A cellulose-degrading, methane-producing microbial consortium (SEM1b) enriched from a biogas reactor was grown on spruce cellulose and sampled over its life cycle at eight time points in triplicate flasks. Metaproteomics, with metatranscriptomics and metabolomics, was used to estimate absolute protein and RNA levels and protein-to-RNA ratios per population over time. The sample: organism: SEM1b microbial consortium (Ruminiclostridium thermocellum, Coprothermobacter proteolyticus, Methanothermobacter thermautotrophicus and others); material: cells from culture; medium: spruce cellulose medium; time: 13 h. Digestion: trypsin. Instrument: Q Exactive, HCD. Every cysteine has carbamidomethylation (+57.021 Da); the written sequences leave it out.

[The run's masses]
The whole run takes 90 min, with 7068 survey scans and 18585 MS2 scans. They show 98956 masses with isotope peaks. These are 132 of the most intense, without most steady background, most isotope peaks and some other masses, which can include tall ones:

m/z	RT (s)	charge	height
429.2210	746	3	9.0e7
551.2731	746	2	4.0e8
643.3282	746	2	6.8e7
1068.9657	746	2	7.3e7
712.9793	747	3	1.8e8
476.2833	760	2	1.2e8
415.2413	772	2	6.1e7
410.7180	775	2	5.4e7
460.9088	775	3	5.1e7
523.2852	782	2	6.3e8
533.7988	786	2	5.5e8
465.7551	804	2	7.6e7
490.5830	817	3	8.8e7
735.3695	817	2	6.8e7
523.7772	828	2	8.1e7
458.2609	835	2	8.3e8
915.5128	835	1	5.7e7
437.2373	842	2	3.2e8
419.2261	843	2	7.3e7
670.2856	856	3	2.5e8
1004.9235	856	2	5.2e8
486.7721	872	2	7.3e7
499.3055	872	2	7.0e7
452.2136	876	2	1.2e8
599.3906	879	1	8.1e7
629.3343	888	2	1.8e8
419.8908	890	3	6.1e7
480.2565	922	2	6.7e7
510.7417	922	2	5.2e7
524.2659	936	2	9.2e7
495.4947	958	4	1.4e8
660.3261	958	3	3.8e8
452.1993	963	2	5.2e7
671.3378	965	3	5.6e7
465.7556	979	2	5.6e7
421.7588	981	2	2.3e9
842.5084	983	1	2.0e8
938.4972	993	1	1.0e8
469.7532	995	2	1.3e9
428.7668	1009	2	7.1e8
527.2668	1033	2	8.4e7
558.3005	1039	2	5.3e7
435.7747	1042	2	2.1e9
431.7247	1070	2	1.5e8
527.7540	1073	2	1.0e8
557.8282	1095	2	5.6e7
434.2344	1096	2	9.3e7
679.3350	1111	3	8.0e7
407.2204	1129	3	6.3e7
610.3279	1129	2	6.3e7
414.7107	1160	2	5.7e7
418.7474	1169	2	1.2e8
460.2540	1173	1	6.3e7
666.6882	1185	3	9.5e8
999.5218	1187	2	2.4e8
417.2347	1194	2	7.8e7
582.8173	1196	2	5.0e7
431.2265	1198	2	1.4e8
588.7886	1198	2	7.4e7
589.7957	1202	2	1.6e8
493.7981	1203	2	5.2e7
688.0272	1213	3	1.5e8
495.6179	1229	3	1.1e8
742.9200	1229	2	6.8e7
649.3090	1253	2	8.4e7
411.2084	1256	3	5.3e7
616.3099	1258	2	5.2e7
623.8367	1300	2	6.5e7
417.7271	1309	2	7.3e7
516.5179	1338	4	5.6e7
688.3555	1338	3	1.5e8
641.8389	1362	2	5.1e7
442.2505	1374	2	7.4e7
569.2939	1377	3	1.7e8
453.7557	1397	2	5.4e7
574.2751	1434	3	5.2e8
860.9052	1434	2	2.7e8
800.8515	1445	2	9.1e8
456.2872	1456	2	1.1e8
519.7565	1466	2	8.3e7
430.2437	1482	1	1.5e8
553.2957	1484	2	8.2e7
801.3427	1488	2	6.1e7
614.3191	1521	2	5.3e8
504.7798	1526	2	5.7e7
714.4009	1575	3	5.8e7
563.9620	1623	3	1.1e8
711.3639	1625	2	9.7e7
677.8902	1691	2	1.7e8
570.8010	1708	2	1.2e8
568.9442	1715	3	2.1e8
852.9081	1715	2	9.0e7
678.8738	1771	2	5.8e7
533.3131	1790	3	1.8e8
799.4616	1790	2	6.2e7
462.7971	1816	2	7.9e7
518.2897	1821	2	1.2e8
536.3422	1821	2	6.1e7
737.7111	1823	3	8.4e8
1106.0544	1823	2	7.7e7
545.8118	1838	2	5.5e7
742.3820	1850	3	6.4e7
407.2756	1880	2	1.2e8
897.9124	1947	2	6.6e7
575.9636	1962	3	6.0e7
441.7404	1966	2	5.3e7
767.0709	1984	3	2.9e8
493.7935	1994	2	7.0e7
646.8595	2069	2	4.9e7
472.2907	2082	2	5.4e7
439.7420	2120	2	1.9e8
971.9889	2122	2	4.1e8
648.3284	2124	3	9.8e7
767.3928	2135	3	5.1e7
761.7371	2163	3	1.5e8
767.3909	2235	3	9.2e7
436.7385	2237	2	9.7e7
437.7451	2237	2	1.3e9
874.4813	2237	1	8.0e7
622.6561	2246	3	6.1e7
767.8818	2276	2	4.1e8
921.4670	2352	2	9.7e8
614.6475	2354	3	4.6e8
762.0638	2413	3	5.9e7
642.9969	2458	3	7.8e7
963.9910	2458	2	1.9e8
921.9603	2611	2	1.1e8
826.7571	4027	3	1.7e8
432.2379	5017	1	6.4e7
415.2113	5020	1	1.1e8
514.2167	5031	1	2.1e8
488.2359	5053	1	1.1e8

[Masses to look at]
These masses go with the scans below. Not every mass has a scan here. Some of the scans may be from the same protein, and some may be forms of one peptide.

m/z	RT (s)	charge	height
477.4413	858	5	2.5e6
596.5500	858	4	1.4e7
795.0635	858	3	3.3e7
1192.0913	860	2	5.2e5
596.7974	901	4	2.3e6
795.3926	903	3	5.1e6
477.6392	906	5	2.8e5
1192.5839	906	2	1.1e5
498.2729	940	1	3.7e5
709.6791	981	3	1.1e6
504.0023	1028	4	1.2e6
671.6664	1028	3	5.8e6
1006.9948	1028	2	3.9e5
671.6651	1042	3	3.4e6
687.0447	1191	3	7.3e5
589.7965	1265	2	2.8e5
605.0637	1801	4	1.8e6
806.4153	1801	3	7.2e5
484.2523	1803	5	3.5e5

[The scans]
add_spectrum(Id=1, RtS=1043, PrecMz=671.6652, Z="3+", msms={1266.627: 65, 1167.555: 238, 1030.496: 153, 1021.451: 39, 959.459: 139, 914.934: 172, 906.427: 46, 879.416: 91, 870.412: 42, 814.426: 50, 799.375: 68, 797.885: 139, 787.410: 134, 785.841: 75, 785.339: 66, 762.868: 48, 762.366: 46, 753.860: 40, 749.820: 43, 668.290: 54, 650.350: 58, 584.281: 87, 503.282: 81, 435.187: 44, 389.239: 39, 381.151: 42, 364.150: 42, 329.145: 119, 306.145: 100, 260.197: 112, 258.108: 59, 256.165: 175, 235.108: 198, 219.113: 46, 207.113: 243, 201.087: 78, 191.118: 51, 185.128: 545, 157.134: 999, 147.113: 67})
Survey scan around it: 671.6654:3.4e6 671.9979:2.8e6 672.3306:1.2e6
Fragment ions:
  147.113 y1 +K
  260.197 y2 +L
  389.239 y3 +E
  503.282 y4 +N
  650.350 y5 +F
  787.410 y6 +H
  959.459 y8 +GN[Deamidated]
  1030.496 y9 +A
  1167.555 y10 +H
  584.281 y10^2+
  1266.627 y11 +V
  762.366 y13^2+ +EQ
  797.885 y14^2+ +A
  879.416 y15^2+ +Y
  914.934 y16^2+ +A
  185.128 b2 +AI
  256.165 b3 +A
  870.412 y15-H2O^2+
  906.427 y16-NH3^2+
  157.134 a2
  201.087 int AE
  207.113 int AY-CO
  235.108 int AY
  258.108 int EQ
  306.145 int AYA
  329.145 int AEQ
  364.150 int YAE
  381.151 int HAGN[Deamidated]
  435.187 int AYAE
  762.868 y13^2+ M+1
Call: AIAYAEQVHAGN[Deamidated]HFNELK
Confidence: 98%
Could also be: none
Protein: Rubrerythrin (Cthe_1771, A3DGB3, Acetivibrio thermocellus)

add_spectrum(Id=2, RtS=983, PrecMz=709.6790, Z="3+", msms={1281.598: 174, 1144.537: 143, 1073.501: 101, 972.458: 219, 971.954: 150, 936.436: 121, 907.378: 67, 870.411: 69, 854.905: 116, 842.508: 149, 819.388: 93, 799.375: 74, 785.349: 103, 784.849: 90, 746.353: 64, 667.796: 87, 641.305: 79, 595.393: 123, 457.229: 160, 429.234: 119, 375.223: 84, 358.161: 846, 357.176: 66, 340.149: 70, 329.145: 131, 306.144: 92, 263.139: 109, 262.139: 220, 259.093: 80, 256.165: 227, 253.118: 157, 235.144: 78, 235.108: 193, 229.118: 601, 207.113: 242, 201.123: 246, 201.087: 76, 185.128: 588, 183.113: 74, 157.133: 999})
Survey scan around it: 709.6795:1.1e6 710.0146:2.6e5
Against scan 1, the neutral mass is about 114.04 Da heavier. Shared peaks include scan 1's b2 and b3. Moved by the same mass, divided by the ion's charge: that scan's y8 to 1073.501 (y9 here), y9 to 1144.537 (y10 here), y10 to 1281.598 (y11 here), y10^2+ to 641.305 (y11^2+ here), y13^2+ to 819.388 (y14^2+ here).
Fragment ions:
  262.139 y2 +KD
  375.223 y3 +L
  1073.501 y9
  1144.537 y10 +A
  1281.598 y11 +H
  641.305 y11^2+
  819.388 y14^2+ +EQV
  854.905 y15^2+ +A
  936.436 y16^2+ +Y
  971.954 y17^2+ +A
  185.128 b2 +AI
  256.165 b3 +A
  746.353 b14-H2O^2+
  157.133 a2
  201.087 int AE
  207.113 int AY-CO
  235.108 int AY
  306.144 int AYA
  329.145 int AEQ
  357.176 int EQV
  972.458 y17^2+ M+1
Call: AIAYAEQVHAGNHFNELKD
Confidence: 99%
Could also be: none
Protein: Rubrerythrin (Cthe_1771, A3DGB3, Acetivibrio thermocellus)

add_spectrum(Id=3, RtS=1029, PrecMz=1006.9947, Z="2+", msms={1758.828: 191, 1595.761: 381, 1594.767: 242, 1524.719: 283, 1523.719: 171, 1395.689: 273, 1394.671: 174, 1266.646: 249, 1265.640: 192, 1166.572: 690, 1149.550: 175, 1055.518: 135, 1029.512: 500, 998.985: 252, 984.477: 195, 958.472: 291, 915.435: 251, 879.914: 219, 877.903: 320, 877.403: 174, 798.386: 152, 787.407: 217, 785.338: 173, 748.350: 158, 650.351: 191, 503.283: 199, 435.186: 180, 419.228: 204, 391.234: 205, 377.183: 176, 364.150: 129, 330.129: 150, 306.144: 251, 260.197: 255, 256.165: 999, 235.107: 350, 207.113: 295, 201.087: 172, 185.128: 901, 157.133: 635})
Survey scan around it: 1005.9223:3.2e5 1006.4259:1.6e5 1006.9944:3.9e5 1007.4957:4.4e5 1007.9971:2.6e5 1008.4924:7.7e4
The same neutral mass as scan 1, at another charge and at about the same time. A modification may sit on another residue here, which would move the fragments between the two sites. Recurring here: that scan's b2, b3, y2, y4, y5 and y6.
Fragment ions:
  260.197 y2 +LK
  503.283 y4 +NE
  650.351 y5 +F
  787.407 y6 +H
  958.472 y8 +GN
  1029.512 y9 +A
  1166.572 y10 +H
  1265.640 y11 +V
  1394.671 y12 +Q[Deamidated]
  1523.719 y13 +E
  1594.767 y14 +A
  185.128 b2 +AI
  256.165 b3 +A
  419.228 b4 +Y
  748.350 b7 +AEQ[Deamidated]
  984.477 b9 +VH
  1055.518 b10 +A
  877.403 b16^2+
  1149.550 y10-NH3
  157.133 a2
  391.234 a4
  201.087 int AE
  207.113 int AY-CO
  235.107 int AY
  306.144 int AYA
  330.129 int AEQ[Deamidated]
  364.150 int YAE
  435.186 int AYAE
  877.903 b16^2+ M+1
  1266.646 y11 M+1
  1524.719 y13 M+1
  1595.761 y14 M+1
Call: AIAYAEQ[Deamidated]VHAGNHFNELK
Confidence: 99%
Could also be: none
Protein: Rubrerythrin (Cthe_1771, A3DGB3, Acetivibrio thermocellus)

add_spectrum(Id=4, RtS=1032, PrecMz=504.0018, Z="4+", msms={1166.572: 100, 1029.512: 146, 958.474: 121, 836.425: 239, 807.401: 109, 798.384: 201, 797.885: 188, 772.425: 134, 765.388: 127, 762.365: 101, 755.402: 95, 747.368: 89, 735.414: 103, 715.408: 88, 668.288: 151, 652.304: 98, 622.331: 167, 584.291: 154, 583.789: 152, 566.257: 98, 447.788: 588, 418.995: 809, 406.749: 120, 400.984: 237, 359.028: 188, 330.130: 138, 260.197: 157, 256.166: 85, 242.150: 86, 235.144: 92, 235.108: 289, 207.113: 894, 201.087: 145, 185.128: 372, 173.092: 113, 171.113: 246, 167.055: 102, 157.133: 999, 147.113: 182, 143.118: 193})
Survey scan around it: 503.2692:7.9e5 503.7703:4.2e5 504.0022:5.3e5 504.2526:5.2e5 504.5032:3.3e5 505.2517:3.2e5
The same neutral mass as scan 3, at another charge and at about the same time. Shared peaks include scan 3's b2, b3, y2, y8, y9 and y10.
Fragment ions:
  147.113 y1 +K
  260.197 y2 +L
  958.474 y8
  1029.512 y9 +A
  1166.572 y10 +H
  583.789 y10^2+
  762.365 y13^2+ +EQ[Deamidated]V
  797.885 y14^2+ +A
  185.128 b2 +AI
  256.166 b3 +A
  157.133 a2
  330.130 int AEQ[Deamidated]
  584.291 y10^2+ M+1
  798.384 y14^2+ M+1
Call: AIAYAEQ[Deamidated]VHAGNHFNELK
Confidence: 85%
Could also be: none
Protein: Rubrerythrin (Cthe_1771, A3DGB3, Acetivibrio thermocellus)

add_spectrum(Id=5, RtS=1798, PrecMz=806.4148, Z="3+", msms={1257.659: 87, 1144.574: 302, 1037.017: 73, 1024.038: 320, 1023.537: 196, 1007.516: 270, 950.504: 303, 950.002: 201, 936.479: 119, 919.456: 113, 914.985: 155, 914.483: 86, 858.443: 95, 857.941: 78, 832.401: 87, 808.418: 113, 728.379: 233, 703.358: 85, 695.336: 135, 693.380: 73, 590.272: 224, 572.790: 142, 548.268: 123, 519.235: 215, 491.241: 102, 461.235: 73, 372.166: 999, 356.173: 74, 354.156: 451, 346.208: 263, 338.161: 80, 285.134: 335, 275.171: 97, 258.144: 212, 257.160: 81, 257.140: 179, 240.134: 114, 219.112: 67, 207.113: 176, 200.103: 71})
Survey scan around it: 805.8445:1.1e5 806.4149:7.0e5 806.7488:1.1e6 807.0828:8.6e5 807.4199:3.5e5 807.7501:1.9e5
Fragment ions:
  275.171 y2 +QK
  346.208 y3 +A
  461.235 y4 +D
  548.268 y5 +S
  695.336 y6 +F
  808.418 y7 +L
  936.479 y8 +Q
  1007.516 y9 +A
  1144.574 y10 +H
  572.790 y10^2+
  1257.659 y11 +I
  693.380 y12^2+ +K
  857.941 y15^2+ +EAE
  914.483 y16^2+ +L
  950.002 y17^2+ +A
  1023.537 y18^2+ +F
  728.379 y19^3+ +H
  372.166 b3 +SFH
  519.235 b4 +F
  590.272 b5 +A
  703.358 b6 +L
  832.401 b7 +E
  257.160 y2-H2O
  258.144 y2-NH3
  919.456 y8-NH3
  354.156 b3-H2O
  207.113 a2
  491.241 a4
  200.103 int AQ
  219.112 int FA
  257.140 int FH-CO
  285.134 int FH
  356.173 int HFA
  858.443 y15^2+ M+1
  914.985 y16^2+ M+1
  950.504 y17^2+ M+1
  1024.038 y18^2+ M+1
Call: SFHFALEAEKIHAQLFSDAQK
Confidence: 99%
Could also be: none
Protein: Rubrerythrin (Cthe_1771, A3DGB3, Acetivibrio thermocellus)

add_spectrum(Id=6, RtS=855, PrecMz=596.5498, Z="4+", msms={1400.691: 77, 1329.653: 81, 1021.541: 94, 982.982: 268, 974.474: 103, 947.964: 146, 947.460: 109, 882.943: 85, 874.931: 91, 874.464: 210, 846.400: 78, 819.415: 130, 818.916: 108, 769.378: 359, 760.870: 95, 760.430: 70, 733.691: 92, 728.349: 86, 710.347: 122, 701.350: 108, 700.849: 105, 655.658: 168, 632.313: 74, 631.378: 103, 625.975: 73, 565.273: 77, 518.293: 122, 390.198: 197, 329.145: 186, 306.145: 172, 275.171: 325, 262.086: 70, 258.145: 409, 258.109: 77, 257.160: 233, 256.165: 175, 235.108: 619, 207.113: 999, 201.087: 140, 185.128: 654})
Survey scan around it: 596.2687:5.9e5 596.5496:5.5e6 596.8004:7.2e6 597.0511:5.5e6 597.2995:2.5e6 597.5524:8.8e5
Compared with scan 2, this peptide measures about 256.15 Da heavier. Recurring here: that scan's b2 and b3. Shifted by that mass, divided by the ion's charge: that scan's y2 to 518.293 (y4 here), y3 to 631.378 (y5 here), y9 to 1329.653 (y11 here), y10 to 1400.691 (y12 here), y11^2+ to 769.378 (y13^2+ here).
Fragment ions:
  275.171 y2 +QK
  390.198 y3 +D
  518.293 y4 +K
  631.378 y5 +L
  874.464 y7 +NE
  1329.653 y11
  1400.691 y12 +A
  700.849 y12^2+
  769.378 y13^2+ +H
  818.916 y14^2+ +V
  882.943 y15^2+ +Q
  947.460 y16^2+ +E
  982.982 y17^2+ +A
  655.658 y17^3+
  733.691 y19^3+ +AY
  185.128 b2 +AI
  256.165 b3 +A
  257.160 y2-H2O
  258.145 y2-NH3
  760.870 y13-NH3^2+
  974.474 y17-NH3^2+
  201.087 int AE
  207.113 int AY-CO
  235.108 int AY
  258.109 int EQ
  306.145 int AYA
  329.145 int AEQ
  701.350 y12^2+ M+1
  819.415 y14^2+ M+1
  947.964 y16^2+ M+1
Call: AIAYAEQVHAGNHFNELKDQK
Confidence: 99%
Could also be: none
Protein: Rubrerythrin (Cthe_1771, A3DGB3, Acetivibrio thermocellus)

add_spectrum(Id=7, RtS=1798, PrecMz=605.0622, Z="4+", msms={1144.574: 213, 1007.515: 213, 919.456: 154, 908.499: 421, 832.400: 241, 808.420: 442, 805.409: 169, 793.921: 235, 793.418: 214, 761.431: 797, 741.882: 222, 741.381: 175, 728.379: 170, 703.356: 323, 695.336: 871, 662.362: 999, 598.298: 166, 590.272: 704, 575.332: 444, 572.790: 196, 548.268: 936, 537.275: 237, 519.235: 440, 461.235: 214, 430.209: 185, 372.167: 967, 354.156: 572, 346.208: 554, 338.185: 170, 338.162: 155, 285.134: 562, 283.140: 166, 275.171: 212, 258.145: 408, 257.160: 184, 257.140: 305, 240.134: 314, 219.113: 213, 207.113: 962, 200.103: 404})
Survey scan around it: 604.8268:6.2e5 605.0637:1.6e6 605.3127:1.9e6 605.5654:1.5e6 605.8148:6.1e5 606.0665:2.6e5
The same neutral mass as scan 5, in a different charge state and at about the same time. Recurring here: that scan's y4, y5, y6, y7, y9, y10, y10^2+ and y19^3+.
Fragment ions:
  275.171 y2 +QK
  346.208 y3 +A
  461.235 y4 +D
  548.268 y5 +S
  695.336 y6 +F
  808.420 y7 +L
  1007.515 y9 +AQ
  1144.574 y10 +H
  572.790 y10^2+
  793.418 y14^2+
  728.379 y19^3+
  372.167 b3 +SFH
  519.235 b4 +F
  590.272 b5 +A
  703.356 b6 +L
  832.400 b7 +E
  741.381 b13^2+
  805.409 b14^2+ +Q
  537.275 b14^3+
  257.160 y2-H2O
  258.145 y2-NH3
  919.456 y8-NH3
  354.156 b3-H2O
  207.113 a2
  200.103 int AQ
  219.113 int FA
  257.140 int FH-CO
  285.134 int FH
  741.882 b13^2+ M+1
  793.921 y14^2+ M+1
Call: SFHFALEAEKIHAQLFSDAQK
Confidence: 99%
Could also be: none
Protein: Rubrerythrin (Cthe_1771, A3DGB3, Acetivibrio thermocellus)

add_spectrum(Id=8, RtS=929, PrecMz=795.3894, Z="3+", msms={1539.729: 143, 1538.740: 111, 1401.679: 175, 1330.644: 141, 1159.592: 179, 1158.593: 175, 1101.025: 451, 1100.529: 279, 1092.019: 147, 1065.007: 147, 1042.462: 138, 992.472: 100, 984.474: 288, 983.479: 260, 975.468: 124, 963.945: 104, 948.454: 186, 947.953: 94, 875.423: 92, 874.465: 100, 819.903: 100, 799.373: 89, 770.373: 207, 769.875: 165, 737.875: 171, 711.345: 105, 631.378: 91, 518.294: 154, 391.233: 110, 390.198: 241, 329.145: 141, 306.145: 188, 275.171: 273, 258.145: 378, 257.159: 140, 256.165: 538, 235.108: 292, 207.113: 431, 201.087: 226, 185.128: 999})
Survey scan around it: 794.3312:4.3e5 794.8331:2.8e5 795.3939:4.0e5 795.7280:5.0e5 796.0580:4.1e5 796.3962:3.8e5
Relative to scan 6, the neutral mass is about 0.98 Da heavier. The peaks in common include scan 6's b2, b3, y2, y3, y4, y5 and y7. Moved by the same mass, divided by the ion's charge: scan 6's y11 to 1330.644, y12 to 1401.679, y13^2+ to 769.875, y16^2+ to 947.953.
Fragment ions:
  275.171 y2 +QK
  390.198 y3 +D
  518.294 y4 +K
  631.378 y5 +L
  874.465 y7 +NE
  1158.593 y9 +HF
  1330.644 y11 +GN[Deamidated]
  1401.679 y12 +A
  1538.740 y13 +H
  769.875 y13^2+
  947.953 y16^2+ +EQV
  1065.007 y18^2+ +YA
  1100.529 y19^2+ +A
  185.128 b2 +AI
  256.165 b3 +A
  257.159 y2-H2O
  258.145 y2-NH3
  1092.019 y19-NH3^2+
  201.087 int AE
  207.113 int AY-CO
  235.108 int AY
  306.145 int AYA
  329.145 int AEQ
  770.373 y13^2+ M+1
  948.454 y16^2+ M+1
  1101.025 y19^2+ M+1
  1159.592 y9 M+1
Call: AIAYAEQVHAGN[Deamidated]HFNELKDQK
Confidence: 95%
Could also be: none
Protein: Rubrerythrin (Cthe_1771, A3DGB3, Acetivibrio thermocellus)

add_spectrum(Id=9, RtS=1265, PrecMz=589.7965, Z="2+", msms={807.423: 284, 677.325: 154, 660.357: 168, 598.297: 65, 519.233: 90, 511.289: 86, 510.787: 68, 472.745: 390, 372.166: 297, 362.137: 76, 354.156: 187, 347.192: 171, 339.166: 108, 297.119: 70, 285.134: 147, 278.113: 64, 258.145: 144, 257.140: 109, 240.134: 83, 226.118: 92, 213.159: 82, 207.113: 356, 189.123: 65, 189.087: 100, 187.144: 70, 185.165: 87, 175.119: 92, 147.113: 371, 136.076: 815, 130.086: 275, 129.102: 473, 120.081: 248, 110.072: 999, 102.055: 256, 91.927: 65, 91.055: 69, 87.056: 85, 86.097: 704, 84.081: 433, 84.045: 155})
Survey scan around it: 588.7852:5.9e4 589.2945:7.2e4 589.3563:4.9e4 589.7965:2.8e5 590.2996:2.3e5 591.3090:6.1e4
Fragment ions:
  147.113 y1 +K
  347.192 y3 +AE
  660.357 y6 +ALE
  807.423 y7 +F
  472.745 y8^2+ +H
  372.166 b3 +SFH
  519.233 b4 +F
  129.102 y1-H2O
  130.086 y1-NH3
  258.145 y2-H2O
  354.156 b3-H2O
  207.113 a2
  257.140 int FH-CO
  285.134 int FH
  84.045 Imm-E-H2O
  84.081 Imm-K-NH3
  86.097 Imm-L/I
  102.055 Imm-E
  110.072 Imm-H
  120.081 Imm-F
Call: SFHFALEAEK
Confidence: 99%
Could also be: none
Protein: Rubrerythrin (Cthe_1771, A3DGB3, Acetivibrio thermocellus)

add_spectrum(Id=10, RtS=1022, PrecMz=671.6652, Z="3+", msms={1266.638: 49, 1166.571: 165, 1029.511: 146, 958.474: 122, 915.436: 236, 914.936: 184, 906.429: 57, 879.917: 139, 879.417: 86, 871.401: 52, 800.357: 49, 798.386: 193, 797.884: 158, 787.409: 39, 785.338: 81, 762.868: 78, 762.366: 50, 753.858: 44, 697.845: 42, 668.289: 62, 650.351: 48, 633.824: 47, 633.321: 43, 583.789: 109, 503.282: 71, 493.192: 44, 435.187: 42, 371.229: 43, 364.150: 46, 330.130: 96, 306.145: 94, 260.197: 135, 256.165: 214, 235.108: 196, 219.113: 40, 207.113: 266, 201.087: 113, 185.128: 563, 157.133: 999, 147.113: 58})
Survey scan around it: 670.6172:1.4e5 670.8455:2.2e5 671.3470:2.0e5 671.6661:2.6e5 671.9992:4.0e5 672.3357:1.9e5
Same precursor as scan 1 and at about the same time. A modification may sit on another residue here, which would move the fragments between the two sites. Recurring here: scan 1's y2, y4, y5, y6, y13^2+, y14^2+, y15^2+ and y16^2+.
Fragment ions:
  147.113 y1 +K
  260.197 y2 +L
  503.282 y4 +NE
  650.351 y5 +F
  787.409 y6 +H
  958.474 y8 +GN
  1029.511 y9 +A
  1166.571 y10 +H
  583.789 y10^2+
  633.321 y11^2+ +V
  697.845 y12^2+ +Q[Deamidated]
  762.366 y13^2+ +E
  797.884 y14^2+ +A
  879.417 y15^2+ +Y
  914.936 y16^2+ +A
  185.128 b2 +AI
  256.165 b3 +A
  371.229 y3-H2O
  753.858 y13-NH3^2+
  906.429 y16-NH3^2+
  157.133 a2
  201.087 int AE
  207.113 int AY-CO
  235.108 int AY
  306.145 int AYA
  330.130 int AEQ[Deamidated]
  364.150 int YAE
  435.187 int AYAE
  493.192 int YAEQ[Deamidated]
  633.824 y11^2+ M+1
  762.868 y13^2+ M+1
  798.386 y14^2+ M+1
  879.917 y15^2+ M+1
  915.436 y16^2+ M+1
Call: AIAYAEQ[Deamidated]VHAGNHFNELK
Confidence: 95%
Could also be: none
Protein: Rubrerythrin (Cthe_1771, A3DGB3, Acetivibrio thermocellus)

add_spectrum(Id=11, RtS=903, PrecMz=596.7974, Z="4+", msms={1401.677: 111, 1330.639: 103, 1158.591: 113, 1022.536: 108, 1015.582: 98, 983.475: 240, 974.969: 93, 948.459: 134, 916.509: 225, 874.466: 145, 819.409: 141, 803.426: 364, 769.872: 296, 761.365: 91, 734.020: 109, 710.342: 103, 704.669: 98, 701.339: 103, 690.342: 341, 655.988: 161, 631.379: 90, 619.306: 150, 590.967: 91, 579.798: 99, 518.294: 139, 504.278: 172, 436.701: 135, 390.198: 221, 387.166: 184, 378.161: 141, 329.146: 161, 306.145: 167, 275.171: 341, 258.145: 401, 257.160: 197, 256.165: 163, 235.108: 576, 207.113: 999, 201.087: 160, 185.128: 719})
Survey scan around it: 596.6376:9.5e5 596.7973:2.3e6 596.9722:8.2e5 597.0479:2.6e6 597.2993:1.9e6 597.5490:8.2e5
Same neutral mass as scan 8, in a different charge state and at about the same time. The peaks in common include that scan's y3, y4, y5, y7, y9, y11, y12 and y13^2+.
Fragment ions:
  275.171 y2 +QK
  390.198 y3 +D
  518.294 y4 +K
  631.379 y5 +L
  874.466 y7 +NE
  1158.591 y9 +HF
  579.798 y9^2+
  1330.639 y11 +GN[Deamidated]
  1401.677 y12 +A
  701.339 y12^2+
  769.872 y13^2+ +H
  819.409 y14^2+ +V
  983.475 y17^2+ +AEQ
  655.988 y17^3+
  710.342 y18^3+ +Y
  734.020 y19^3+ +A
  185.128 b2 +AI
  256.165 b3 +A
  619.306 b6 +YAE
  257.160 y2-H2O
  258.145 y2-NH3
  761.365 y13-NH3^2+
  974.969 y17-NH3^2+
  201.087 int AE
  207.113 int AY-CO
  235.108 int AY
  306.145 int AYA
  329.146 int AEQ
Call: AIAYAEQVHAGN[Deamidated]HFNELKDQK
Confidence: 95%
Could also be: none
Protein: Rubrerythrin (Cthe_1771, A3DGB3, Acetivibrio thermocellus)

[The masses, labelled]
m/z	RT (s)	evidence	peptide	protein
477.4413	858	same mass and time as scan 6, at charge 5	AIAYAEQVHAGNHFNELKDQK	Rubrerythrin (A3DGB3)
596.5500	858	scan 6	AIAYAEQVHAGNHFNELKDQK	Rubrerythrin (A3DGB3)
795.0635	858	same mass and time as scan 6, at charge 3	AIAYAEQVHAGNHFNELKDQK	Rubrerythrin (A3DGB3)
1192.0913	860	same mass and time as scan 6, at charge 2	AIAYAEQVHAGNHFNELKDQK	Rubrerythrin (A3DGB3)
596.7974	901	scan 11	AIAYAEQVHAGN[Deamidated]HFNELKDQK	Rubrerythrin (A3DGB3)
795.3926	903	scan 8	AIAYAEQVHAGN[Deamidated]HFNELKDQK	Rubrerythrin (A3DGB3)
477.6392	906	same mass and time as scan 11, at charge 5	AIAYAEQVHAGN[Deamidated]HFNELKDQK	Rubrerythrin (A3DGB3)
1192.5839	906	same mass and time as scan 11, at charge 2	AIAYAEQVHAGN[Deamidated]HFNELKDQK	Rubrerythrin (A3DGB3)
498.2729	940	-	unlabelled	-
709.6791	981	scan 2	AIAYAEQVHAGNHFNELKD	Rubrerythrin (A3DGB3)
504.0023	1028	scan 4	AIAYAEQ[Deamidated]VHAGNHFNELK	Rubrerythrin (A3DGB3)
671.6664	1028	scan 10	AIAYAEQ[Deamidated]VHAGNHFNELK	Rubrerythrin (A3DGB3)
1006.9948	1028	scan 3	AIAYAEQ[Deamidated]VHAGNHFNELK	Rubrerythrin (A3DGB3)
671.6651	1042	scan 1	AIAYAEQVHAGN[Deamidated]HFNELK	Rubrerythrin (A3DGB3)
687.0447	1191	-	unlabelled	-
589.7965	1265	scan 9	SFHFALEAEK	Rubrerythrin (A3DGB3)
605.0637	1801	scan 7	SFHFALEAEKIHAQLFSDAQK	Rubrerythrin (A3DGB3)
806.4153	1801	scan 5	SFHFALEAEKIHAQLFSDAQK	Rubrerythrin (A3DGB3)
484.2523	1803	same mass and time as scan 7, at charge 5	SFHFALEAEKIHAQLFSDAQK	Rubrerythrin (A3DGB3)

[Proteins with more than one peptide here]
- Scans 1, 2, 3, 4, 5, 6, 7, 8, 9, 10 and 11: 5 peptides of Rubrerythrin (Cthe_1771, A3DGB3, Acetivibrio thermocellus). These scans cover residues 47-67 and 120-140 of its 184 residues.